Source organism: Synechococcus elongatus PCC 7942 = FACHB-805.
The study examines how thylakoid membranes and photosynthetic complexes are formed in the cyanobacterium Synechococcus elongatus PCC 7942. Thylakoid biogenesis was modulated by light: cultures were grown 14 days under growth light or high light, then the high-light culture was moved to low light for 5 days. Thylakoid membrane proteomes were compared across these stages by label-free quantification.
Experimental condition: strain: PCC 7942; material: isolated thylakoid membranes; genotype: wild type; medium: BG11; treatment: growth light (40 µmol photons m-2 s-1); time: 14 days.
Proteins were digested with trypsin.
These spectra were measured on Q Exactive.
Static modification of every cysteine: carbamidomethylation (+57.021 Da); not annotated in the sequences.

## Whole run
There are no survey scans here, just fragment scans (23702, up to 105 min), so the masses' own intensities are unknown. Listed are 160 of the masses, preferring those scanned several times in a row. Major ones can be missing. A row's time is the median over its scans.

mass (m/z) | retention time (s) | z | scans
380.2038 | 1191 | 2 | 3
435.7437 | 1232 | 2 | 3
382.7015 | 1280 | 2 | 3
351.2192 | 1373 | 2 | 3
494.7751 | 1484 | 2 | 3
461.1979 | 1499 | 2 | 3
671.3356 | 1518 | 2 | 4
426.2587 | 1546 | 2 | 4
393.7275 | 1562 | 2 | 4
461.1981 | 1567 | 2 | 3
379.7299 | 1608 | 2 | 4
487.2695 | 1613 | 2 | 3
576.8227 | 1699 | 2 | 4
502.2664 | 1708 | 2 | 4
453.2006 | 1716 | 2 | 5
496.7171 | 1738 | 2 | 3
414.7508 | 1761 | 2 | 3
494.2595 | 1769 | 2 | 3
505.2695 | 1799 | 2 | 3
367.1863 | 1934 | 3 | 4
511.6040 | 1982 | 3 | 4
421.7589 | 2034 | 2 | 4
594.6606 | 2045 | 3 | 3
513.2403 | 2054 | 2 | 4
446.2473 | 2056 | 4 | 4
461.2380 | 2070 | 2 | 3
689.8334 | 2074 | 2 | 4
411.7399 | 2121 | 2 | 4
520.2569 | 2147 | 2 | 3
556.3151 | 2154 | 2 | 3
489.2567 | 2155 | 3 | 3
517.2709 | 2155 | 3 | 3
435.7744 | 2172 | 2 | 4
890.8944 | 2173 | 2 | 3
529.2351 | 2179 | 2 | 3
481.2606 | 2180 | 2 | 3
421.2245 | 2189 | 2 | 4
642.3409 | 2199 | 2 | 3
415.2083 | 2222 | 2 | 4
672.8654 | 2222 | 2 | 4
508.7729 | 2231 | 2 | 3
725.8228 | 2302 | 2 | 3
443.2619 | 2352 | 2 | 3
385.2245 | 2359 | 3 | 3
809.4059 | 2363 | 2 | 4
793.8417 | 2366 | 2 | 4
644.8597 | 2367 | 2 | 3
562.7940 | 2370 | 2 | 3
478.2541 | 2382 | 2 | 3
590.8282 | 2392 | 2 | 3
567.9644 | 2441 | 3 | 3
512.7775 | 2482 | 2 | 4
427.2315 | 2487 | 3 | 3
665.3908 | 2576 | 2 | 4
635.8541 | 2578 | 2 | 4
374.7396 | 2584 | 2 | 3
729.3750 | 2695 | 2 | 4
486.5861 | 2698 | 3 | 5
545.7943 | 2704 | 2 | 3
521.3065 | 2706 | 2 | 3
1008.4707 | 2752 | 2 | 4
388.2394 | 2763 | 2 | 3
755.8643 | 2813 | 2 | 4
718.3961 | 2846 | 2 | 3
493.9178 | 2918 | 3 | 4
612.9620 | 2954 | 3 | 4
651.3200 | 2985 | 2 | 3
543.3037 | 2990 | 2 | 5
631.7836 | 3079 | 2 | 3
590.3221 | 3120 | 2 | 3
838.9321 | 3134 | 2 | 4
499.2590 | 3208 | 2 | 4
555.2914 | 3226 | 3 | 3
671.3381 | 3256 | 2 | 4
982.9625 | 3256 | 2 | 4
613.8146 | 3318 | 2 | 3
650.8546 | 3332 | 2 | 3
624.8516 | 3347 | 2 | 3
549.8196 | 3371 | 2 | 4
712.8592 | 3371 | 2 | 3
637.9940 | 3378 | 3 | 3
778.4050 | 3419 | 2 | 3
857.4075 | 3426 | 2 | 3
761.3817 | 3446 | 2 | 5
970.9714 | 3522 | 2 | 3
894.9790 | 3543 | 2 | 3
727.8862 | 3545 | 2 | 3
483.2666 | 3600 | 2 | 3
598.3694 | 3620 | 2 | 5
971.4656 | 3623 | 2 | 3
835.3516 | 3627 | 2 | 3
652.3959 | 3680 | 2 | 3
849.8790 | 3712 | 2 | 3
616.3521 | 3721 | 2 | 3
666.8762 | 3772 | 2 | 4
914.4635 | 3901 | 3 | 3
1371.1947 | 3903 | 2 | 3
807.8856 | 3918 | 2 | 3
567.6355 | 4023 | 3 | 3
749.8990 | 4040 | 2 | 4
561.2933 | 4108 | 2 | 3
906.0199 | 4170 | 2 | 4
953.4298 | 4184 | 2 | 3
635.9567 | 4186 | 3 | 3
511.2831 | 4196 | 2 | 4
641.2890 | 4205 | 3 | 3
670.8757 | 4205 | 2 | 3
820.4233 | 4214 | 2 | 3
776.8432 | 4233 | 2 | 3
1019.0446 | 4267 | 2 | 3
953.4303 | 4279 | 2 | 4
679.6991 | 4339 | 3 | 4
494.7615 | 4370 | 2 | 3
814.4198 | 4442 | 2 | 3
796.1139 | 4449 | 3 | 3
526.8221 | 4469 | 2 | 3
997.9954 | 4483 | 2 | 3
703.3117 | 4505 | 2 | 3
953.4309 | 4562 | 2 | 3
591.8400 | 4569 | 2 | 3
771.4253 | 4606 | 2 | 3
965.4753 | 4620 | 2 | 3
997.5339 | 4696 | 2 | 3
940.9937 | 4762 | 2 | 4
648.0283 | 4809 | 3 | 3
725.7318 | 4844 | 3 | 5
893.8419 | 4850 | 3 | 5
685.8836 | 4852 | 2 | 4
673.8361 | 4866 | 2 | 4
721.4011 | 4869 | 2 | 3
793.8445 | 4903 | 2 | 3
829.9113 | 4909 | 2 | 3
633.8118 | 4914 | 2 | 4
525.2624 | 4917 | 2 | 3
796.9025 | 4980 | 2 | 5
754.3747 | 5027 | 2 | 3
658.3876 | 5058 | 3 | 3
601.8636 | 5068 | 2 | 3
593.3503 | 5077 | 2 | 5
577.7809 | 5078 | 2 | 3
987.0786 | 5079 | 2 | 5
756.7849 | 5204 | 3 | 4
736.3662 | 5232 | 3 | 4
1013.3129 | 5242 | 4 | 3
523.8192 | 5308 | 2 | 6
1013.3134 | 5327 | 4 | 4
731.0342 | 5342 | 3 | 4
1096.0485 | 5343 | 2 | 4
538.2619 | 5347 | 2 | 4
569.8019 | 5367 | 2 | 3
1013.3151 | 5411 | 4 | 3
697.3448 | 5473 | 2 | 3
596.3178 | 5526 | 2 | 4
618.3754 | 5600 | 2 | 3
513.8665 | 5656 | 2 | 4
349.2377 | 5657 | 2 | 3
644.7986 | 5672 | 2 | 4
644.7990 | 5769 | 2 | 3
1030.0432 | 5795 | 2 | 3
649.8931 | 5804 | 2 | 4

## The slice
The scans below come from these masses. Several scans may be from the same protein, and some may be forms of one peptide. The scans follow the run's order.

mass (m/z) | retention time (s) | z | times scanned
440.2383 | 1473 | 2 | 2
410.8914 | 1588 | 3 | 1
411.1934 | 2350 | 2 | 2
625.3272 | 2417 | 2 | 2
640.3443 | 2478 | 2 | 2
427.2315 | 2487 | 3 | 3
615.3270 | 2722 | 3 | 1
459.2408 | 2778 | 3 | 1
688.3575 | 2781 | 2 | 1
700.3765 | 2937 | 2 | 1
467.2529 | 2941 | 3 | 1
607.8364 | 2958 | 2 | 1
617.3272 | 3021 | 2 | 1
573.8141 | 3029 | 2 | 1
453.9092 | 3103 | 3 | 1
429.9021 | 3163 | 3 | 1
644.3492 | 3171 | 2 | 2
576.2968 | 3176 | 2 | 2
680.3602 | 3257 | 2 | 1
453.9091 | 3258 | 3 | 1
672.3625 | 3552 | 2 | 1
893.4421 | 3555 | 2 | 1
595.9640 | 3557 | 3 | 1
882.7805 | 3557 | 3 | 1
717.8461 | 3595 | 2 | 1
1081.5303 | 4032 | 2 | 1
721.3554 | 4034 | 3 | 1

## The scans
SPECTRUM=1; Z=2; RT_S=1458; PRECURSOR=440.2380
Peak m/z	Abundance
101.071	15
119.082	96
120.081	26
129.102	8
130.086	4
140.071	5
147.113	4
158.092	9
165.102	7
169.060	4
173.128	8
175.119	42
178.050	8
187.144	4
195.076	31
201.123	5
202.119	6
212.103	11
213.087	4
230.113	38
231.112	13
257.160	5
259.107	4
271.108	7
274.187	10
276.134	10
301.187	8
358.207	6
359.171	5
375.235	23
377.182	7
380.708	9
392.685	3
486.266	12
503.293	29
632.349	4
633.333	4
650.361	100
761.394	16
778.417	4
Candidates:
1) TQFQTVR [almost certain]
Source protein: DUF1400 domain-containing protein (Synpcc7942_0834, Q31Q04)
Labelled peaks: imm Q 101.071, imm F 120.081, y1-NH3 158.092, int(TV-CO) 173.128, y1 175.119, int(TV) 201.123, a2 202.119, b2-H2O 212.103, b2-NH3 213.087, b2 230.113, y2-NH3 257.160, y2 274.187, int(QF) 276.134, y3-NH3 358.207, b3-H2O 359.171, y3 375.235, b3 377.182, y6-H2O(2+) 380.708, y4-NH3 486.266, y4 503.293, y5-H2O 632.349, y5-NH3 633.333, y5 650.361, y6-NH3 761.394, y6 778.417

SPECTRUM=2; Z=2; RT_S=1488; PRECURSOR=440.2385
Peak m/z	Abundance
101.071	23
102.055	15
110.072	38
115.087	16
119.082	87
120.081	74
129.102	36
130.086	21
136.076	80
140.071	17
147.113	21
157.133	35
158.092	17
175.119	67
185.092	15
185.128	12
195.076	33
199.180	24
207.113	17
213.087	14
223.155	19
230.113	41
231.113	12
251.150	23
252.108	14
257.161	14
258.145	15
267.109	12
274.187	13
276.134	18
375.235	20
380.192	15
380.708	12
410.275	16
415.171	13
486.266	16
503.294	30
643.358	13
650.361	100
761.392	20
Same precursor as scan 1. Recurring here: that scan's b2, y1, y2, y3, y4 and y5.
Candidates:
1) TQFQTVR [almost certain]
Source protein: DUF1400 domain-containing protein (Synpcc7942_0834, Q31Q04)
Labelled peaks: imm Q 101.071, imm F 120.081, y1-NH3 158.092, y1 175.119, b2-NH3 213.087, b2 230.113, y2-NH3 257.161, y2 274.187, y3 375.235, y6-H2O(2+) 380.708, y4-NH3 486.266, y4 503.294, y5 650.361, y6-NH3 761.392

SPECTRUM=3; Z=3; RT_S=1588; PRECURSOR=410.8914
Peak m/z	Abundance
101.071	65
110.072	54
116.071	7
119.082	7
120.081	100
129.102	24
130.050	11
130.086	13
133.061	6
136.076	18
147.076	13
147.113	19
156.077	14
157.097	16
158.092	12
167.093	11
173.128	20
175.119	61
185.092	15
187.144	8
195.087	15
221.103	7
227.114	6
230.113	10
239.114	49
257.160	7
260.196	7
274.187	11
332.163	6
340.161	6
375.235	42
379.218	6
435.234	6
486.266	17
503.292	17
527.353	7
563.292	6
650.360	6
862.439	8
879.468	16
Relative to scan 2, this peptide measures about 351.19 Da heavier. Recurring here: that scan's y1, y2, y3, y4 and y5.
Candidates:
1) ITHTQFQTVR [almost certain]
Source protein: DUF1400 domain-containing protein (Synpcc7942_0834, Q31Q04)
Labelled peaks: imm Q 101.071, imm H 110.072, imm F 120.081, y1-NH3 158.092, y1 175.119, a2 187.144, int(TH-H2O) 221.103, int(TQ) 230.113, int(TH) 239.114, y2-NH3 257.160, y2 274.187, int(THT) 340.161, y3 375.235, b4-H2O 435.234, y4-NH3 486.266, y4 503.292, b5-H2O 563.292, y5 650.360, y7-NH3 862.439, y7 879.468

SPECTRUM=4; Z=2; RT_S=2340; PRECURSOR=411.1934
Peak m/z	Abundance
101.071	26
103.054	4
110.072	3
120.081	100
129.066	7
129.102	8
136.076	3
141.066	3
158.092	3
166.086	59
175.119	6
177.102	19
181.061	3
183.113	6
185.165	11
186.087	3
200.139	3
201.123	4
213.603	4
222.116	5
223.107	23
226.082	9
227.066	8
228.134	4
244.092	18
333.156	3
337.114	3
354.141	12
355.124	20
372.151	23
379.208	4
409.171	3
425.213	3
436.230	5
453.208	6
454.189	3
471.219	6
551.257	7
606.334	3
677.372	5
Candidates:
1) QDQVQGF [almost certain]
Source protein: DUF1400 domain-containing protein (Synpcc7942_0834, Q31Q04)
Labelled peaks: a1 101.071, imm F 120.081, int(QG-CO) 158.092, y1 166.086, int(QG) 186.087, int(QV-CO) 200.139, y2 223.107, b2-H2O 226.082, b2-NH3 227.066, int(QV) 228.134, b2 244.092, y3-H2O 333.156, b3-H2O 354.141, b3-NH3 355.124, b3 372.151, b4-H2O 453.208, b4-NH3 454.189, b4 471.219

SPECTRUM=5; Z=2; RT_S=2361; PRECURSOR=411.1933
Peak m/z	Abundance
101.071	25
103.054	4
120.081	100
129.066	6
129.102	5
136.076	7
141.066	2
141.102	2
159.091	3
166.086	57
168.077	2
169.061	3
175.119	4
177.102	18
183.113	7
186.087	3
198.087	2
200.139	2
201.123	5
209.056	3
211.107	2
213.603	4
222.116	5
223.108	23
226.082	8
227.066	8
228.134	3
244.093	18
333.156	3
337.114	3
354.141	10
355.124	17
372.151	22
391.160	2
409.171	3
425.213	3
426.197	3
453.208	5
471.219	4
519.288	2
Same precursor as scan 4 and at about the same time. The peaks in common include scan 4's b2, b3, b4, y1 and y2.
Candidates:
1) QDQVQGF [almost certain]
Source protein: DUF1400 domain-containing protein (Synpcc7942_0834, Q31Q04)
Labelled peaks: a1 101.071, imm F 120.081, y1 166.086, int(QG) 186.087, int(QV-CO) 200.139, y2 223.108, b2-H2O 226.082, b2-NH3 227.066, int(QV) 228.134, b2 244.093, y3-H2O 333.156, b3-H2O 354.141, b3-NH3 355.124, b3 372.151, b4-H2O 453.208, b4 471.219

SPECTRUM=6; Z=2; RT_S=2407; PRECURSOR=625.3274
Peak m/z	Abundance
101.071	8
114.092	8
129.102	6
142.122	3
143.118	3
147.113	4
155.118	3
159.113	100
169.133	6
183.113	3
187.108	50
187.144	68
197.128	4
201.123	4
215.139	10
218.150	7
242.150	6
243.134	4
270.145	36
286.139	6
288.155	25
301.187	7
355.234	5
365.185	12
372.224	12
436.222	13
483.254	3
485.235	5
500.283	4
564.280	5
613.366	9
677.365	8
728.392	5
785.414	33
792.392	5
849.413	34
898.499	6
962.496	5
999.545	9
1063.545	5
Candidates:
1) SVTIGDLQAM[Oxidation]AK [almost certain]
Source protein: DUF1400 domain-containing protein (Synpcc7942_0834, Q31Q04)
Labelled peaks: imm Q 101.071, y1-H2O 129.102, y1 147.113, a2 159.113, b2 187.108, int(TI-CO) 187.144, int(TI-H2O) 197.128, y2-NH3 201.123, int(TI) 215.139, y2 218.150, int(LQ) 242.150, b3-H2O 270.145, int(IGD) 286.139, b3 288.155, y3-CH4SO 301.187, y3 365.185, y4-CH4SO 372.224, y4 436.222, y5-CH4SO 500.283, y5 564.280, y6-CH4SO 613.366, y6 677.365, y7-CH4SO 728.392, y8-CH4SO 785.414, y7 792.392, y8 849.413, y9-CH4SO 898.499, y9 962.496, y10-CH4SO 999.545, y10 1063.545

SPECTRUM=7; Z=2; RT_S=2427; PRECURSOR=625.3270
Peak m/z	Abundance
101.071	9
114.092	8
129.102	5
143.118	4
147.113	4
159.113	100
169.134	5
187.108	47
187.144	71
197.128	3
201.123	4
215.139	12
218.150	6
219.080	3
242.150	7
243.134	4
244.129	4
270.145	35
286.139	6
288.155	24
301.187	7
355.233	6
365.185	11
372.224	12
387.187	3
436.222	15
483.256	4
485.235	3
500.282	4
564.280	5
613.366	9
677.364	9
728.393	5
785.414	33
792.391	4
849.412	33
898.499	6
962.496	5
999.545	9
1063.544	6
Same precursor as scan 6 and at about the same time. Shared peaks include that scan's y3, y4, y5, y6, y7, y8, y9 and y10.
Candidates:
1) SVTIGDLQAM[Oxidation]AK [almost certain]
Source protein: DUF1400 domain-containing protein (Synpcc7942_0834, Q31Q04)
Labelled peaks: imm Q 101.071, y1-H2O 129.102, y1 147.113, a2 159.113, b2 187.108, int(TI-CO) 187.144, int(TI-H2O) 197.128, y2-NH3 201.123, int(TI) 215.139, y2 218.150, int(AM[Oxidation]) 219.080, int(LQ) 242.150, b3-H2O 270.145, int(IGD) 286.139, b3 288.155, y3-CH4SO 301.187, y3 365.185, y4-CH4SO 372.224, int(TIGD) 387.187, y4 436.222, y5-CH4SO 500.282, y5 564.280, y6-CH4SO 613.366, y6 677.364, y7-CH4SO 728.393, y8-CH4SO 785.414, y7 792.391, y8 849.412, y9-CH4SO 898.499, y9 962.496, y10-CH4SO 999.545, y10 1063.544

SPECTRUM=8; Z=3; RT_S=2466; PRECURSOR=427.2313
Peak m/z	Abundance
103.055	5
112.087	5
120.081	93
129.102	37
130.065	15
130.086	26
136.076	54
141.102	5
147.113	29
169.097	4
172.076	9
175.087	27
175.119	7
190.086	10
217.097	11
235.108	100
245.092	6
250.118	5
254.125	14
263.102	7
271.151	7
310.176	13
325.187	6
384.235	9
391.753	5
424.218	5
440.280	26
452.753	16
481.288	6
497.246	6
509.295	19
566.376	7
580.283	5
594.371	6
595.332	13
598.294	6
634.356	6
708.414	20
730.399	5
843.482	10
Candidates:
1) DFLNRPINYK [almost certain]
Source protein: DUF1400 domain-containing protein (Synpcc7942_0834, Q31Q04)
Labelled peaks: imm R-NH3 112.087, imm F 120.081, y1-H2O 129.102, y1-NH3 130.086, imm Y 136.076, y1 147.113, a2 235.108, b2-H2O 245.092, b2 263.102, int(NR) 271.151, y2 310.176, int(PIN) 325.187, int(LNR) 384.235, y3 424.218, y7(2+) 452.753, int(LNRP) 481.288, y8(2+) 509.295, y5 634.356

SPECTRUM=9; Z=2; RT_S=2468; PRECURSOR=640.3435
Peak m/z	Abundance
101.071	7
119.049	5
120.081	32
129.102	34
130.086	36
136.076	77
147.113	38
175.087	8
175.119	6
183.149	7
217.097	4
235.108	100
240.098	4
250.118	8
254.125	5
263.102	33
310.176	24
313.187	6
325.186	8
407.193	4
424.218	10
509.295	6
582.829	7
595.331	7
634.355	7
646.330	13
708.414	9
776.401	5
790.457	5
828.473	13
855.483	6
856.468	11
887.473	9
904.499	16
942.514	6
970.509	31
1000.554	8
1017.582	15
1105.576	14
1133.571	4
Same neutral mass as scan 8, in a different charge state and at about the same time. The peaks in common include scan 8's b2, y1, y2, y3, y5 and y8(2+).
Candidates:
1) DFLNRPINYK [almost certain]
Source protein: DUF1400 domain-containing protein (Synpcc7942_0834, Q31Q04)
Labelled peaks: imm F 120.081, y1-H2O 129.102, y1-NH3 130.086, imm Y 136.076, y1 147.113, a2 235.108, b2 263.102, y2 310.176, int(PIN) 325.186, y3-NH3 407.193, y3 424.218, y8(2+) 509.295, y9(2+) 582.829, y5 634.355, b5 646.330, y6 790.457, a7 828.473, b7 856.468, y7-NH3 887.473, y7 904.499, a8 942.514, b8 970.509, y8-NH3 1000.554, y8 1017.582, a9 1105.576, b9 1133.571

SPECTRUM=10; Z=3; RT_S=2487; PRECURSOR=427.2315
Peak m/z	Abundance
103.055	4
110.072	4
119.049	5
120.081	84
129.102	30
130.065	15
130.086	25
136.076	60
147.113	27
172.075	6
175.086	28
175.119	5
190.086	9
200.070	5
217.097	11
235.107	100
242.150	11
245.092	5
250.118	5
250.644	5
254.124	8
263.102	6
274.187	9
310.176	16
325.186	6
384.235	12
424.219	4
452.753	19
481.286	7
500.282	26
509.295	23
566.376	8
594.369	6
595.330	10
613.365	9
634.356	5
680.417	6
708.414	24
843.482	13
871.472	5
The same neutral mass as scan 9, in a different charge state and at about the same time. Recurring here: that scan's b2, y1, y2, y3, y5 and y8(2+).
Candidates:
1) DFLNRPINYK [almost certain]
Source protein: DUF1400 domain-containing protein (Synpcc7942_0834, Q31Q04)
Labelled peaks: imm F 120.081, y1-H2O 129.102, y1-NH3 130.086, imm Y 136.076, y1 147.113, a2 235.107, b2-H2O 245.092, b2 263.102, y2 310.176, int(PIN) 325.186, int(LNR) 384.235, y3 424.219, y7(2+) 452.753, int(LNRP) 481.286, y8(2+) 509.295, y5 634.356

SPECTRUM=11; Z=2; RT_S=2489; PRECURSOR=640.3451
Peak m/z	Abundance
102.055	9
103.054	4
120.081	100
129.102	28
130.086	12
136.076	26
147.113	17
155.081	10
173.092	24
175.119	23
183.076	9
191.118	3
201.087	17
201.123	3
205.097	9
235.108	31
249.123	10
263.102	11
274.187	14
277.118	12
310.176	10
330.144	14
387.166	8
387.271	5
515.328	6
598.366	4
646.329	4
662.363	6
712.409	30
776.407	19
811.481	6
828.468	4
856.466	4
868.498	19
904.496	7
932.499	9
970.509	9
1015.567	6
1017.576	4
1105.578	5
Same neutral mass as scan 10, at another charge and at about the same time. The peaks in common include that scan's b2, y1 and y2.
Candidates:
1) DFLNRPINYK [almost certain]
Source protein: DUF1400 domain-containing protein (Synpcc7942_0834, Q31Q04)
Labelled peaks: imm F 120.081, y1-H2O 129.102, y1-NH3 130.086, imm Y 136.076, y1 147.113, a2 235.108, b2 263.102, y2 310.176, b5 646.329, a7 828.468, b7 856.466, y7 904.496, b8 970.509, y8 1017.576

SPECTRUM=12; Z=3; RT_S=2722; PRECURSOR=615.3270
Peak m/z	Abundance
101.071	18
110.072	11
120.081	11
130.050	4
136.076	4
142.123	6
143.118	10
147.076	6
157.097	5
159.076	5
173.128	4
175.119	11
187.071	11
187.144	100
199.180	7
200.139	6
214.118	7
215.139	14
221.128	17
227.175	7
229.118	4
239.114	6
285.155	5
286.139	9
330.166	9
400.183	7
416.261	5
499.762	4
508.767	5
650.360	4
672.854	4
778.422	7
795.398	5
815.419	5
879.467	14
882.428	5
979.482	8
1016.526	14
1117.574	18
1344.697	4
Relative to scan 3, this peptide measures about 613.31 Da heavier. The peaks in common include scan 3's y1, y5 and y7.
Candidates:
1) TLDAVNITHTQFQTVR [almost certain]
Source protein: DUF1400 domain-containing protein (Synpcc7942_0834, Q31Q04)
Labelled peaks: imm Q 101.071, imm H 110.072, imm F 120.081, int(DA-CO) 159.076, y1 175.119, int(DA) 187.071, a2 187.144, int(VN) 214.118, b2 215.139, int(LD) 229.118, int(TH) 239.114, int(AVN) 285.155, int(DAV) 286.139, b3 330.166, int(DAVN) 400.183, y8-H2O(2+) 499.762, y8(2+) 508.767, y5 650.360, y11(2+) 672.854, y6 778.422, y14(2+) 815.419, y7 879.467, y8 1016.526, y9 1117.574, y11 1344.697

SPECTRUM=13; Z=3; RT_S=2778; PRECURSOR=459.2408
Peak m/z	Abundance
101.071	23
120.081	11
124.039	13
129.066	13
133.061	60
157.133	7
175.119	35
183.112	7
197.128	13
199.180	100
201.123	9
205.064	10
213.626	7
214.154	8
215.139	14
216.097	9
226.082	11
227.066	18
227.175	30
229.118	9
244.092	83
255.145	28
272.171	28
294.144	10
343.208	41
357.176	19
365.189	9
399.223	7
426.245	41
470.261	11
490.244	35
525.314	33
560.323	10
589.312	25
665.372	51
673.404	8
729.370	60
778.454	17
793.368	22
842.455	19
Candidates:
1) LLDQIGM[Oxidation]VM[Oxidation]APR [almost certain]
Source protein: DUF1400 domain-containing protein (Synpcc7942_0834, Q31Q04)
Labelled peaks: imm Q 101.071, y1 175.119, a2 199.180, b2 227.175, y2-NH3 255.145, y2 272.171, y3 343.208, int(LDQ) 357.176, y4-CH4SO 426.245, b4 470.261, y4 490.244, y5-CH4SO 525.314, y5 589.312, y7-CH4SO 729.370, y7 793.368, y8-CH4SO 842.455

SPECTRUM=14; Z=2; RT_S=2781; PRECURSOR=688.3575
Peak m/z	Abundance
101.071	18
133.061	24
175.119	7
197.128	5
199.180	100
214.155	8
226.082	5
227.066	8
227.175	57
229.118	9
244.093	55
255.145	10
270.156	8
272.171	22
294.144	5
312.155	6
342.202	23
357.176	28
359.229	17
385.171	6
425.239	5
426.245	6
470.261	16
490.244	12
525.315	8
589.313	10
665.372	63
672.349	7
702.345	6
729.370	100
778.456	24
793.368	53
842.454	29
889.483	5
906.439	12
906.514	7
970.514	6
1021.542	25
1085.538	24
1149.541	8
Same neutral mass as scan 13, in a different charge state and at about the same time. Shared peaks include that scan's b2, b4, y1, y2, y4, y5 and y7.
Candidates:
1) LLDQIGM[Oxidation]VM[Oxidation]APR [almost certain]
Source protein: DUF1400 domain-containing protein (Synpcc7942_0834, Q31Q04)
Labelled peaks: imm Q 101.071, y1 175.119, a2 199.180, b2 227.175, y2-NH3 255.145, y2 272.171, b3 342.202, int(LDQ) 357.176, y4-CH4SO 426.245, b4 470.261, y4 490.244, y5-CH4SO 525.315, y5 589.313, y6-CH4SO 672.349, y7-CH4SO 729.370, y7 793.368, y8-CH4SO 842.454, y9-CH4SO 970.514, y10-CH4SO 1085.538, y10 1149.541

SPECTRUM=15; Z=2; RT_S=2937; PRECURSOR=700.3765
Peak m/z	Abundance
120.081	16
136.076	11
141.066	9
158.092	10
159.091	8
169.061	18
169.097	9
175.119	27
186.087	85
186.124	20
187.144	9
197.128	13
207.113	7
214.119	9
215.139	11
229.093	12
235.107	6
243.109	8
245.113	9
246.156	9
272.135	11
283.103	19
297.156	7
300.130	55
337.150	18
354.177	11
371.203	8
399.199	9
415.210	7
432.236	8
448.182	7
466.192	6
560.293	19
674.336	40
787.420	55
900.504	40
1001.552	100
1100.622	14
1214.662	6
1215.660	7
Candidates:
1) ANNVTLINGAWAR [almost certain]
Source protein: DUF1400 domain-containing protein (Synpcc7942_0834, Q31Q04)
Labelled peaks: a2 158.092, imm W 159.091, b2-NH3 169.061, y1 175.119, b2 186.087, int(NV-CO) 186.124, int(TL-CO) 187.144, int(TL-H2O) 197.128, int(NV) 214.119, int(TL) 215.139, int(NN) 229.093, int(NGA) 243.109, y2 246.156, a3 272.135, b3-NH3 283.103, b3 300.130, a4 371.203, b4 399.199, y3-NH3 415.210, y3 432.236, y5 560.293, y6 674.336, y7 787.420, y8 900.504, y9 1001.552, y10 1100.622, y11 1214.662, y11+i 1215.660

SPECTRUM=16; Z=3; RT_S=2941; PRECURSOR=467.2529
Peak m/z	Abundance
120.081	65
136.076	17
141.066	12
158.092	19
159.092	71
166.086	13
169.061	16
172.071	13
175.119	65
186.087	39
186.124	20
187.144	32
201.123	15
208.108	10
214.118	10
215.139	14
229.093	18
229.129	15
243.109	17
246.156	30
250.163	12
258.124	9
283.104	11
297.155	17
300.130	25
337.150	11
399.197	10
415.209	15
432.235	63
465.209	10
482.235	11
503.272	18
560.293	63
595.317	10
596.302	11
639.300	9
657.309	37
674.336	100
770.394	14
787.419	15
The same neutral mass as scan 15, in a different charge state and at about the same time. The peaks in common include that scan's b3, b4, y1, y2, y3, y5, y6 and y7.
Candidates:
1) ANNVTLINGAWAR [almost certain]
Source protein: DUF1400 domain-containing protein (Synpcc7942_0834, Q31Q04)
Labelled peaks: a2 158.092, imm W 159.092, b2-NH3 169.061, int(NG) 172.071, y1 175.119, b2 186.087, int(NV-CO) 186.124, int(TL-CO) 187.144, int(VT) 201.123, y3-NH3(2+) 208.108, int(NV) 214.118, int(TL) 215.139, int(NN) 229.093, y2-NH3 229.129, int(NGA) 243.109, y2 246.156, int(AW) 258.124, b3-NH3 283.104, b3 300.130, b4 399.197, y3-NH3 415.209, y3 432.235, b5-H2O 482.235, y4 503.272, y5 560.293, b6-H2O 595.317, b6-NH3 596.302, y6-NH3 657.309, y6 674.336, y7-NH3 770.394, y7 787.419

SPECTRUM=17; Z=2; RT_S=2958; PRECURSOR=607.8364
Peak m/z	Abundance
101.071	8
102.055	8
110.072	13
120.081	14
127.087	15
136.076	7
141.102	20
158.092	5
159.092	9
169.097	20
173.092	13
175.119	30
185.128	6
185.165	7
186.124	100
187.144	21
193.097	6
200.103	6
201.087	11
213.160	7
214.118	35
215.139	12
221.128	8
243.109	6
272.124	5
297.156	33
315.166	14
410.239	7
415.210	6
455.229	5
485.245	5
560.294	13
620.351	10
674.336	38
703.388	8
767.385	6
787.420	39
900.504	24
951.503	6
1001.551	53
Compared with scan 16, this peptide measures about 185.08 Da lighter. Recurring here: that scan's y1, y5, y6 and y7. Moved by the same mass: that scan's b4 to 214.118 (b2 here).
Candidates:
1) NVTLINGAWAR [almost certain]
Source protein: DUF1400 domain-containing protein (Synpcc7942_0834, Q31Q04)
Labelled peaks: y1-NH3 158.092, imm W 159.092, y1 175.119, a2 186.124, int(TL-CO) 187.144, b2 214.118, int(TL) 215.139, int(NGA) 243.109, b3-H2O 297.156, b3 315.166, b4-H2O 410.239, y3-NH3 415.210, y5 560.294, y6 674.336, y7 787.420, y8 900.504, b9-H2O 951.503, y9 1001.551

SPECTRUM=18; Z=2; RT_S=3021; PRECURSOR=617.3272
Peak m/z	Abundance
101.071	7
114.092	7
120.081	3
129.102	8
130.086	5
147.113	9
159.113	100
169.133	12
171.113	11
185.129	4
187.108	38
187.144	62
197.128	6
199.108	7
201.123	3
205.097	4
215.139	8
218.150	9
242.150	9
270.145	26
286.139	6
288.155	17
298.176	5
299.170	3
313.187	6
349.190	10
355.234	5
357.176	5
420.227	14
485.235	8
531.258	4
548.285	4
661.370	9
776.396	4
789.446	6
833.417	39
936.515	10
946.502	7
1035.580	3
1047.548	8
Compared with scan 7, this peptide measures about 16.00 Da lighter. The peaks in common include scan 7's b2, b3, y1 and y2. Moved by the same mass: scan 7's y3 to 349.190, y4 to 420.227, y5 to 548.285, y6 to 661.370, y7 to 776.396.
Candidates:
1) SVTIGDLQAMAK [almost certain]
Source protein: DUF1400 domain-containing protein (Synpcc7942_0834, Q31Q04)
Labelled peaks: imm Q 101.071, y1-H2O 129.102, y1-NH3 130.086, y1 147.113, a2 159.113, int(IG) 171.113, b2 187.108, int(TI-CO) 187.144, int(TI-H2O) 197.128, y2-NH3 201.123, int(TI) 215.139, y2 218.150, int(LQ) 242.150, b3-H2O 270.145, int(IGD) 286.139, b3 288.155, int(LQA) 313.187, y3 349.190, int(DLQ) 357.176, y4 420.227, y5-NH3 531.258, y5 548.285, y6 661.370, y7 776.396, y8 833.417, y9 946.502, y10 1047.548
Probably co-isolated: TPVFGGSTGGLLK, 2+, precursor 617.35. Ions: b2 199.108, b3 298.176, y9 789.446, y10 936.515, y11 1035.580

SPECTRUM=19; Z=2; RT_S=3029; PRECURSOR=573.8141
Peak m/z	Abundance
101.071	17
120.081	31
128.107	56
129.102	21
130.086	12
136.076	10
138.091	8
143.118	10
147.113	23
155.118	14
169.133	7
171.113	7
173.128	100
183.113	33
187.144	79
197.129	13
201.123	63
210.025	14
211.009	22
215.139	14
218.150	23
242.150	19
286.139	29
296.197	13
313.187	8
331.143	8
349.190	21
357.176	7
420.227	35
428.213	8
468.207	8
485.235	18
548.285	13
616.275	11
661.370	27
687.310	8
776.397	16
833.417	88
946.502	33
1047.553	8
Against scan 18, the neutral mass is about 87.03 Da lighter. Recurring here: scan 18's y3, y4, y5, y6, y7, y8, y9 and y10. Shifted by that mass: scan 18's b3 to 201.123 (b2 here).
Candidates:
1) VTIGDLQAMAK [almost certain]
Source protein: DUF1400 domain-containing protein (Synpcc7942_0834, Q31Q04)
Labelled peaks: imm Q 101.071, y1-H2O 129.102, y1-NH3 130.086, int(IG-CO) 143.118, y1 147.113, int(IG) 171.113, a2 173.128, b2-H2O 183.113, int(TI-CO) 187.144, int(TI-H2O) 197.129, b2 201.123, int(TI) 215.139, y2 218.150, int(LQ) 242.150, int(IGD) 286.139, b3-H2O 296.197, int(LQA) 313.187, int(QAM) 331.143, y3 349.190, int(DLQ) 357.176, y4 420.227, int(DLQA) 428.213, y5 548.285, y6 661.370, y7 776.397, y8 833.417, y9 946.502, y10 1047.553

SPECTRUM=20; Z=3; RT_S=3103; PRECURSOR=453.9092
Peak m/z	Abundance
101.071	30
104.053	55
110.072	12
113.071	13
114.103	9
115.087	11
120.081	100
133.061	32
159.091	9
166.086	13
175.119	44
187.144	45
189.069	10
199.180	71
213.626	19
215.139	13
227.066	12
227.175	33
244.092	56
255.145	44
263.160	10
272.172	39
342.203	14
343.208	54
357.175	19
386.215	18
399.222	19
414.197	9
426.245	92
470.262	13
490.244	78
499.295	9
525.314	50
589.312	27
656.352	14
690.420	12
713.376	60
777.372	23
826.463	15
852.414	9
Against scan 14, this peptide measures about 15.99 Da lighter. The peaks in common include scan 14's b2, b3, b4, y1, y2, y4 and y5. Shifted by that mass: that scan's y7 to 777.372.
Candidates:
1) LLDQIGMVM[Oxidation]APR [almost certain]
Source protein: DUF1400 domain-containing protein (Synpcc7942_0834, Q31Q04)
Labelled peaks: imm Q 101.071, imm M 104.053, y1 175.119, int(GM) 189.069, a2 199.180, b2 227.175, int(DQ) 244.092, y2-NH3 255.145, y2 272.172, b3 342.203, y3 343.208, int(LDQ) 357.175, int(DQIG) 414.197, y4-CH4SO 426.245, b4 470.262, y4 490.244, y5-CH4SO 525.314, y5 589.312, y6-CH4SO 656.352, y7-CH4SO 713.376, y7 777.372, y8-CH4SO 826.463

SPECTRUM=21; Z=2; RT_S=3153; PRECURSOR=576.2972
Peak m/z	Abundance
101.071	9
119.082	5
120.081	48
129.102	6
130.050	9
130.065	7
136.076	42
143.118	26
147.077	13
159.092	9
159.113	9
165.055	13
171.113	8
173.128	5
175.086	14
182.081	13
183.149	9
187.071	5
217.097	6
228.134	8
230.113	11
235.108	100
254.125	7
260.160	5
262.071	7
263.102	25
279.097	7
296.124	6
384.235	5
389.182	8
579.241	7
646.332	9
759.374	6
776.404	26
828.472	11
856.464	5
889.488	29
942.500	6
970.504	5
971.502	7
Against scan 8, the neutral mass is about 128.09 Da lighter. The peaks in common include that scan's b2. Shifted by that mass: that scan's y2 to 182.081 (y1 here), y3 to 296.124 (y2 here).
Candidates:
1) DFLNRPINY [almost certain]
Source protein: DUF1400 domain-containing protein (Synpcc7942_0834, Q31Q04)
Labelled peaks: imm F 120.081, imm Y 136.076, y1 182.081, int(LN) 228.134, a2 235.108, b2 263.102, y2-NH3 279.097, y2 296.124, int(LNR) 384.235, b5 646.332, y6-NH3 759.374, y6 776.404, a7 828.472, b7 856.464, y7 889.488, b8 970.504

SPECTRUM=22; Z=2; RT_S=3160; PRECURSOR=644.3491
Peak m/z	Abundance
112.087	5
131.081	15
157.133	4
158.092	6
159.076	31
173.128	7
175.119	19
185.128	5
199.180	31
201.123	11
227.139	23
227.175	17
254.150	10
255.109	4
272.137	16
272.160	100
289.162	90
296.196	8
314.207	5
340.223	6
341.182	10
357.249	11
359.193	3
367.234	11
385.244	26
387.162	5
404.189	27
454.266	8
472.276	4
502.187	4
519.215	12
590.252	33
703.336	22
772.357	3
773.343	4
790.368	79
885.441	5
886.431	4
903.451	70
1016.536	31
Candidates:
1) SAIILSLADDNR [almost certain]
Source protein: DUF1400 domain-containing protein (Synpcc7942_0834, Q31Q04)
Labelled peaks: imm R-NH3 112.087, a2 131.081, int(AI-CO) 157.133, y1-NH3 158.092, b2 159.076, int(LS-CO) 173.128, y1 175.119, int(AI) 185.128, int(II-CO) 199.180, int(LS) 201.123, int(II) 227.175, b3-H2O 254.150, y2-NH3 272.137, b3 272.160, y2 289.162, int(ILS-H2O) 296.196, int(ILS) 314.207, a4 357.249, b4-H2O 367.234, b4 385.244, y3-NH3 387.162, y3 404.189, y4-NH3 502.187, y4 519.215, y5 590.252, y6 703.336, y7-H2O 772.357, y7-NH3 773.343, y7 790.368, y8-H2O 885.441, y8-NH3 886.431, y8 903.451, y9 1016.536

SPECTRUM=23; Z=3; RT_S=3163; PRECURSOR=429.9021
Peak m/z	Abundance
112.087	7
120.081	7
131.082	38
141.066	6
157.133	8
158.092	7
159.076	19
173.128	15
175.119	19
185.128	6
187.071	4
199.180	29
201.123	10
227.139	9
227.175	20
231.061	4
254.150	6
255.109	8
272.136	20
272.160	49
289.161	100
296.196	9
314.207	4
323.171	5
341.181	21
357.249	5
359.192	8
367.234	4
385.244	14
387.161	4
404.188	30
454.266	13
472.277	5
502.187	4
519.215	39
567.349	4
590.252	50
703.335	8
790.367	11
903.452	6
The same neutral mass as scan 22, at another charge and at about the same time. Shared peaks include scan 22's y1, y2, y3, y4, y5, y6, y7 and y8.
Candidates:
1) SAIILSLADDNR [almost certain]
Source protein: DUF1400 domain-containing protein (Synpcc7942_0834, Q31Q04)
Labelled peaks: imm R-NH3 112.087, a2 131.082, b2-H2O 141.066, int(AI-CO) 157.133, y1-NH3 158.092, b2 159.076, int(LS-CO) 173.128, y1 175.119, int(AI) 185.128, int(AD) 187.071, int(II-CO) 199.180, int(LS) 201.123, int(II) 227.175, int(DD) 231.061, b3-H2O 254.150, y2-NH3 272.136, b3 272.160, y2 289.161, int(ILS-H2O) 296.196, int(ILS) 314.207, a4 357.249, b4-H2O 367.234, b4 385.244, y3-NH3 387.161, y3 404.188, y4-NH3 502.187, y4 519.215, b6-H2O 567.349, y5 590.252, y6 703.335, y7 790.367, y8 903.452

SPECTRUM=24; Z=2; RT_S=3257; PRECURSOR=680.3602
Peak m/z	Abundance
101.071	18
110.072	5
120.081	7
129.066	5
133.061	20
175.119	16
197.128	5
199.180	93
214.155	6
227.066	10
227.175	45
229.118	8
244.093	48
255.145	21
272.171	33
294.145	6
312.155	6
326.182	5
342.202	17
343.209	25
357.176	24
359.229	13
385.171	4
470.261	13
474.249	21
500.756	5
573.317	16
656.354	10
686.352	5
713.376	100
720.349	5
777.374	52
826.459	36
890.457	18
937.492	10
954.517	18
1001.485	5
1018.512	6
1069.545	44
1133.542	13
Same neutral mass as scan 20, at another charge, but 3 min later. A modification may sit on another residue here, which would move the fragments between the two sites. Shared peaks include scan 20's b2, b3, b4, y1, y2, y3 and y7.
Candidates:
1) LLDQIGM[Oxidation]VMAPR [almost certain]
Source protein: DUF1400 domain-containing protein (Synpcc7942_0834, Q31Q04)
Labelled peaks: imm Q 101.071, y1 175.119, a2 199.180, b2 227.175, int(LD) 229.118, int(DQ) 244.093, y2-NH3 255.145, y2 272.171, y3-NH3 326.182, b3 342.202, y3 343.209, int(LDQ) 357.176, b4 470.261, y4 474.249, y5 573.317, y6-CH4SO 656.354, y7-CH4SO 713.376, y6 720.349, y7 777.374, y8-CH4SO 826.459, y8 890.457, y9-CH4SO 954.517, y9-NH3 1001.485, y9 1018.512, y10-CH4SO 1069.545, y10 1133.542

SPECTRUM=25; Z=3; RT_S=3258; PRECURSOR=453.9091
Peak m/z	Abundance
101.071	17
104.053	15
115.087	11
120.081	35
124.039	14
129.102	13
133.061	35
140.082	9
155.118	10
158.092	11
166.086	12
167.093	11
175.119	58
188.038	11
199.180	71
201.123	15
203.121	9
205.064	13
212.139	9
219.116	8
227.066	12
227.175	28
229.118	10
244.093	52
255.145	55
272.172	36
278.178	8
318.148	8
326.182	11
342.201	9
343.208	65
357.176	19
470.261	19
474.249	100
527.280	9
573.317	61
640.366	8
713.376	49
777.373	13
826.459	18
Same precursor as scan 20, but 3 min later. A modification may sit on another residue here, which would move the fragments between the two sites. Shared peaks include that scan's b2, b3, b4, y1, y2, y3 and y7.
Candidates:
1) LLDQIGM[Oxidation]VMAPR [almost certain]
Source protein: DUF1400 domain-containing protein (Synpcc7942_0834, Q31Q04)
Labelled peaks: imm Q 101.071, imm M 104.053, y1-NH3 158.092, y1 175.119, a2 199.180, int(GM[Oxidation]) 205.064, b2 227.175, y4-NH3(2+) 229.118, int(DQ) 244.093, y2-NH3 255.145, y2 272.172, int(IGM[Oxidation]) 318.148, y3-NH3 326.182, b3 342.201, y3 343.208, int(LDQ) 357.176, b4 470.261, y4 474.249, y5 573.317, b6 640.366, y7-CH4SO 713.376, y7 777.373, y8-CH4SO 826.459

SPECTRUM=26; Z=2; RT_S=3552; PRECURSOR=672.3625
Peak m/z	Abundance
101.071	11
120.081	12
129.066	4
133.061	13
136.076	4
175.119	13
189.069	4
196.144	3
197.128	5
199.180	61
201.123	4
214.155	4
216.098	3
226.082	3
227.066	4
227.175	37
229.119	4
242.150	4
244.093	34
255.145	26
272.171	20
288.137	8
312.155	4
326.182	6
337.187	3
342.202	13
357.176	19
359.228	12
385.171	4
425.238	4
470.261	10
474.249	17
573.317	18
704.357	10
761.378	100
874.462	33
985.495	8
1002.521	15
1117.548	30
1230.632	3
Compared with scan 25, the neutral mass is about 16.00 Da lighter. Recurring here: scan 25's b2, b3, b4, y1, y2, y4 and y5. Moved by the same mass: that scan's y7 to 761.378.
Candidates:
1) LLDQIGMVMAPR [almost certain]
Source protein: DUF1400 domain-containing protein (Synpcc7942_0834, Q31Q04)
Labelled peaks: imm Q 101.071, y1 175.119, int(GM) 189.069, a2 199.180, int(LD-CO) 201.123, int(QI-CO) 214.155, int(DQ-CO) 216.098, b2 227.175, int(LD) 229.119, int(QI) 242.150, int(DQ) 244.093, y2-NH3 255.145, y2 272.171, int(GMV) 288.137, y3-NH3 326.182, b3 342.202, int(LDQ) 357.176, b4 470.261, y4 474.249, y5 573.317, y6 704.357, y7 761.378, y8 874.462, y9-NH3 985.495, y9 1002.521, y10 1117.548, y11 1230.632

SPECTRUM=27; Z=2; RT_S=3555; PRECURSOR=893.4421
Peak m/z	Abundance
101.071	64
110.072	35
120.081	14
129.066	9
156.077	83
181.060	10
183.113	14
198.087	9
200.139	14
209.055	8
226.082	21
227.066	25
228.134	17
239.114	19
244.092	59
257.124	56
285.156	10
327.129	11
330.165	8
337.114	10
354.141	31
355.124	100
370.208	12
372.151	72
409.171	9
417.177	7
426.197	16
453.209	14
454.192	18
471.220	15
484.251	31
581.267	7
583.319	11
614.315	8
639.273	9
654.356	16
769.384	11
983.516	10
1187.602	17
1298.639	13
Relative to scan 4, this peptide measures about 964.50 Da heavier. The peaks in common include scan 4's b2, b3 and b4. Shifted by that mass: that scan's y2 to 1187.602 (y11 here).
Candidates:
1) QDQVQGFTLDAVNITH [almost certain]
Source protein: DUF1400 domain-containing protein (Synpcc7942_0834, Q31Q04)
Labelled peaks: a1 101.071, imm H 110.072, imm F 120.081, y1 156.077, int(QV-CO) 200.139, b2-H2O 226.082, b2-NH3 227.066, int(QV) 228.134, y2-H2O 239.114, b2 244.092, y2 257.124, int(VQG) 285.156, int(TLD) 330.165, b3-H2O 354.141, b3-NH3 355.124, y3 370.208, b3 372.151, b4-H2O 453.209, b4-NH3 454.192, b4 471.220, y4 484.251, b5-H2O 581.267, y5 583.319, b6-NH3 639.273, y6 654.356, y7 769.384, y9 983.516, y11 1187.602, y12-NH3 1298.639

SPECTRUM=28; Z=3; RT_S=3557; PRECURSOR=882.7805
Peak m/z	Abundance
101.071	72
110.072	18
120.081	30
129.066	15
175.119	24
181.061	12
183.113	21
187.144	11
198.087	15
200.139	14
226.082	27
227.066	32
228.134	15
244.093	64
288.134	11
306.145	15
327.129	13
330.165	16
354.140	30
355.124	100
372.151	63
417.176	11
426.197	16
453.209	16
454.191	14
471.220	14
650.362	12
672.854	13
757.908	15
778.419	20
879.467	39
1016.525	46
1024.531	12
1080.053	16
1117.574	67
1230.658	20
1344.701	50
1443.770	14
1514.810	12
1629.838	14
Compared with scan 12, this peptide measures about 802.36 Da heavier. The peaks in common include that scan's y1, y5, y6, y7, y8, y9, y11 and y11(2+).
Candidates:
1) QDQVQGFTLDAVNITHTQFQTVR [almost certain]
Source protein: DUF1400 domain-containing protein (Synpcc7942_0834, Q31Q04)
Labelled peaks: a1 101.071, imm H 110.072, imm F 120.081, y1 175.119, int(QV-CO) 200.139, b2-H2O 226.082, b2-NH3 227.066, int(QV) 228.134, b2 244.093, int(GFT-H2O) 288.134, int(GFT) 306.145, int(TLD) 330.165, b3-H2O 354.140, b3-NH3 355.124, b3 372.151, b4-H2O 453.209, b4-NH3 454.191, b4 471.220, y5 650.362, y11(2+) 672.854, y13(2+) 757.908, y6 778.419, y7 879.467, y8 1016.525, y18(2+) 1024.531, y19-NH3(2+) 1080.053, y9 1117.574, y10 1230.658, y11 1344.701, y12 1443.770, y13 1514.810, y14 1629.838

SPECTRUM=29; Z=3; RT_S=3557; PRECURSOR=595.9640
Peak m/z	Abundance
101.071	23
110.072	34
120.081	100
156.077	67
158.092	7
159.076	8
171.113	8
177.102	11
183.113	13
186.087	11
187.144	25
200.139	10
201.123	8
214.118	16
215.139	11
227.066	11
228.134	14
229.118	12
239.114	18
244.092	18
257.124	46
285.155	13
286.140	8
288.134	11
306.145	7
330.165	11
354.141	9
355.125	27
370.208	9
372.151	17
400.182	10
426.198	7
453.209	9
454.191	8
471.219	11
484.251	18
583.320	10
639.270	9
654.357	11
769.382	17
The same neutral mass as scan 27, at another charge and at about the same time. Shared peaks include that scan's b4, y1, y2, y3, y4, y5, y6 and y7.
Candidates:
1) QDQVQGFTLDAVNITH [almost certain]
Source protein: DUF1400 domain-containing protein (Synpcc7942_0834, Q31Q04)
Labelled peaks: a1 101.071, imm H 110.072, imm F 120.081, y1 156.077, int(QG-CO) 158.092, int(AV) 171.113, int(QG) 186.087, int(TL-CO) 187.144, int(QV-CO) 200.139, int(LD-CO) 201.123, int(VN) 214.118, int(TL) 215.139, b2-NH3 227.066, int(QV) 228.134, int(LD) 229.118, y2-H2O 239.114, b2 244.092, y2 257.124, int(VQG) 285.155, int(DAV) 286.140, int(GFT-H2O) 288.134, int(GFT) 306.145, int(TLD) 330.165, b3-H2O 354.141, b3-NH3 355.125, y3 370.208, b3 372.151, int(DAVN) 400.182, b4-H2O 453.209, b4-NH3 454.191, b4 471.219, y4 484.251, y5 583.320, b6-NH3 639.270, y6 654.357, y7 769.382

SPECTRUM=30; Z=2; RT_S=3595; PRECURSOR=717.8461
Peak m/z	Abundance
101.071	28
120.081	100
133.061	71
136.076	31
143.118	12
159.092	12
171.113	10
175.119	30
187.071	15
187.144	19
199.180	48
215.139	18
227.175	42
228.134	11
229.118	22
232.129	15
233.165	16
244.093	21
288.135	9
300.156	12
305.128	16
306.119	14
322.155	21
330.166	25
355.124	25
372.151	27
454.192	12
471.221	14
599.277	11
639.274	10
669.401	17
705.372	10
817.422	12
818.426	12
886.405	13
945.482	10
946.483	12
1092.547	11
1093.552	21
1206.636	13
Against scan 27, the neutral mass is about 351.19 Da lighter. Recurring here: that scan's b2, b3 and b4. Shifted by that mass: that scan's y4 to 133.061 (y1 here), y5 to 232.129 (y2 here).
Candidates:
1) QDQVQGFTLDAVN [almost certain]
Source protein: DUF1400 domain-containing protein (Synpcc7942_0834, Q31Q04)
Labelled peaks: a1 101.071, imm F 120.081, y1 133.061, int(AV-CO) 143.118, int(AV) 171.113, int(DA) 187.071, int(TL-CO) 187.144, int(TL) 215.139, int(QV) 228.134, int(LD) 229.118, y2 232.129, b2 244.093, int(LDA) 300.156, int(TLD) 330.166, b3-NH3 355.124, b3 372.151, b4-NH3 454.192, b4 471.221, b5 599.277, b6-NH3 639.274, b8-H2O 886.405

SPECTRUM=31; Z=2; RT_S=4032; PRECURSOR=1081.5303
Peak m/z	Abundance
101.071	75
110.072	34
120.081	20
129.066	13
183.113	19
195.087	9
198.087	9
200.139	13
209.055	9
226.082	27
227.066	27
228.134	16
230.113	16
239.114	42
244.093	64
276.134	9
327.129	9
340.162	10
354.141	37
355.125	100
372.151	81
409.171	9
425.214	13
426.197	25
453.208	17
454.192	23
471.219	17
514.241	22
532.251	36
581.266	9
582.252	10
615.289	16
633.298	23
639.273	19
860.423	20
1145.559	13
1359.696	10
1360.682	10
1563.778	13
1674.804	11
Against scan 29, the neutral mass is about 376.18 Da heavier. Shared peaks include that scan's b2, b3 and b4. Shifted by that mass: scan 29's y1 to 532.251 (y4 here), y2 to 633.298 (y5 here), y4 to 860.423 (y7 here), y7 to 1145.559 (y10 here).
Candidates:
1) QDQVQGFTLDAVNITHTQF [almost certain]
Source protein: DUF1400 domain-containing protein (Synpcc7942_0834, Q31Q04)
Labelled peaks: a1 101.071, imm H 110.072, imm F 120.081, int(QV-CO) 200.139, b2-H2O 226.082, b2-NH3 227.066, int(QV) 228.134, int(TQ) 230.113, int(TH) 239.114, b2 244.093, y2-H2O 276.134, int(THT) 340.162, b3-H2O 354.141, b3-NH3 355.125, b3 372.151, b4-H2O 453.208, b4-NH3 454.192, b4 471.219, y4-H2O 514.241, y4 532.251, b5-H2O 581.266, b5-NH3 582.252, y5-H2O 615.289, y5 633.298, b6-NH3 639.273, y7 860.423, y10 1145.559, y12 1359.696, y14 1563.778, y15-NH3 1674.804

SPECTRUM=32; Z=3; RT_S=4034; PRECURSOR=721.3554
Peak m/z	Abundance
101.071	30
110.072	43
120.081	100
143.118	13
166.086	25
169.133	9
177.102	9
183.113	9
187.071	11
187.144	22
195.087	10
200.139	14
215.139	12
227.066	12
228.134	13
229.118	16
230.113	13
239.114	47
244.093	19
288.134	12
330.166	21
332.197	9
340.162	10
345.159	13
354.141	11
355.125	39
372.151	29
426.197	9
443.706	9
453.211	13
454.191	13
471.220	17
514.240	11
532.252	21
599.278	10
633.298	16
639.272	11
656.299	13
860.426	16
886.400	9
Same neutral mass as scan 31, at another charge and at about the same time. Recurring here: that scan's b2, b3, b4, y4, y5 and y7.
Candidates:
1) QDQVQGFTLDAVNITHTQF [almost certain]
Source protein: DUF1400 domain-containing protein (Synpcc7942_0834, Q31Q04)
Labelled peaks: a1 101.071, imm H 110.072, imm F 120.081, y1 166.086, int(DA) 187.071, int(TL-CO) 187.144, int(QV-CO) 200.139, int(TL) 215.139, b2-NH3 227.066, int(QV) 228.134, int(LD) 229.118, int(TQ) 230.113, int(TH) 239.114, b2 244.093, int(TLD) 330.166, int(THT) 340.162, b3-H2O 354.141, b3-NH3 355.125, b3 372.151, b4-H2O 453.211, b4-NH3 454.191, b4 471.220, y4-H2O 514.240, y4 532.252, b5 599.278, y5 633.298, b6-NH3 639.272, b6 656.299, y7 860.426, b8-H2O 886.400

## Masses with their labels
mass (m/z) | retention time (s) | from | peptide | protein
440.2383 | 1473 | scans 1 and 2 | TQFQTVR | DUF1400 domain-containing protein (Q31Q04)
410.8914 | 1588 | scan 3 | ITHTQFQTVR | DUF1400 domain-containing protein (Q31Q04)
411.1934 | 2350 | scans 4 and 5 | QDQVQGF | DUF1400 domain-containing protein (Q31Q04)
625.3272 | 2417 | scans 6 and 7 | SVTIGDLQAM[Oxidation]AK | DUF1400 domain-containing protein (Q31Q04)
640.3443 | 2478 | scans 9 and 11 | DFLNRPINYK | DUF1400 domain-containing protein (Q31Q04)
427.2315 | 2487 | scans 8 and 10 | DFLNRPINYK | DUF1400 domain-containing protein (Q31Q04)
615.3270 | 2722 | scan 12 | TLDAVNITHTQFQTVR | DUF1400 domain-containing protein (Q31Q04)
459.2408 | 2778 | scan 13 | LLDQIGM[Oxidation]VM[Oxidation]APR | DUF1400 domain-containing protein (Q31Q04)
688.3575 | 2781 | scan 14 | LLDQIGM[Oxidation]VM[Oxidation]APR | DUF1400 domain-containing protein (Q31Q04)
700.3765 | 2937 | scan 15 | ANNVTLINGAWAR | DUF1400 domain-containing protein (Q31Q04)
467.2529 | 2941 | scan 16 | ANNVTLINGAWAR | DUF1400 domain-containing protein (Q31Q04)
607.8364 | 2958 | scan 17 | NVTLINGAWAR | DUF1400 domain-containing protein (Q31Q04)
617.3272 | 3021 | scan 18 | SVTIGDLQAMAK | DUF1400 domain-containing protein (Q31Q04)
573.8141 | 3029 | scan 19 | VTIGDLQAMAK | DUF1400 domain-containing protein (Q31Q04)
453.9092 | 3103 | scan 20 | LLDQIGMVM[Oxidation]APR | DUF1400 domain-containing protein (Q31Q04)
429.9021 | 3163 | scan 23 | SAIILSLADDNR | DUF1400 domain-containing protein (Q31Q04)
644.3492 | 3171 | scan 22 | SAIILSLADDNR | DUF1400 domain-containing protein (Q31Q04)
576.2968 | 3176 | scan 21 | DFLNRPINY | DUF1400 domain-containing protein (Q31Q04)
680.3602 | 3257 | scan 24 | LLDQIGM[Oxidation]VMAPR | DUF1400 domain-containing protein (Q31Q04)
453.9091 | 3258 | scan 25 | LLDQIGM[Oxidation]VMAPR | DUF1400 domain-containing protein (Q31Q04)
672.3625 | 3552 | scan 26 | LLDQIGMVMAPR | DUF1400 domain-containing protein (Q31Q04)
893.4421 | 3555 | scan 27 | QDQVQGFTLDAVNITH | DUF1400 domain-containing protein (Q31Q04)
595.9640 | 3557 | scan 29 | QDQVQGFTLDAVNITH | DUF1400 domain-containing protein (Q31Q04)
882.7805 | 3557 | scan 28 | QDQVQGFTLDAVNITHTQFQTVR | DUF1400 domain-containing protein (Q31Q04)
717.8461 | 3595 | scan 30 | QDQVQGFTLDAVN | DUF1400 domain-containing protein (Q31Q04)
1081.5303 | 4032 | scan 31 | QDQVQGFTLDAVNITHTQF | DUF1400 domain-containing protein (Q31Q04)
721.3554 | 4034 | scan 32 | QDQVQGFTLDAVNITHTQF | DUF1400 domain-containing protein (Q31Q04)

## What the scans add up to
- Scans 1, 2, 3, 4, 5, 6, 7, 8, 9, 10, 11, 12, 13, 14, 15, 16, 17, 18, 19, 20, 21, 22, 23, 24, 25, 26, 27, 28, 29, 30, 31 and 32: 16 peptides of DUF1400 domain-containing protein (Synpcc7942_0834, Q31Q04). These scans cover residues 26-83, 99-110 and 122-133 of its 217 residues.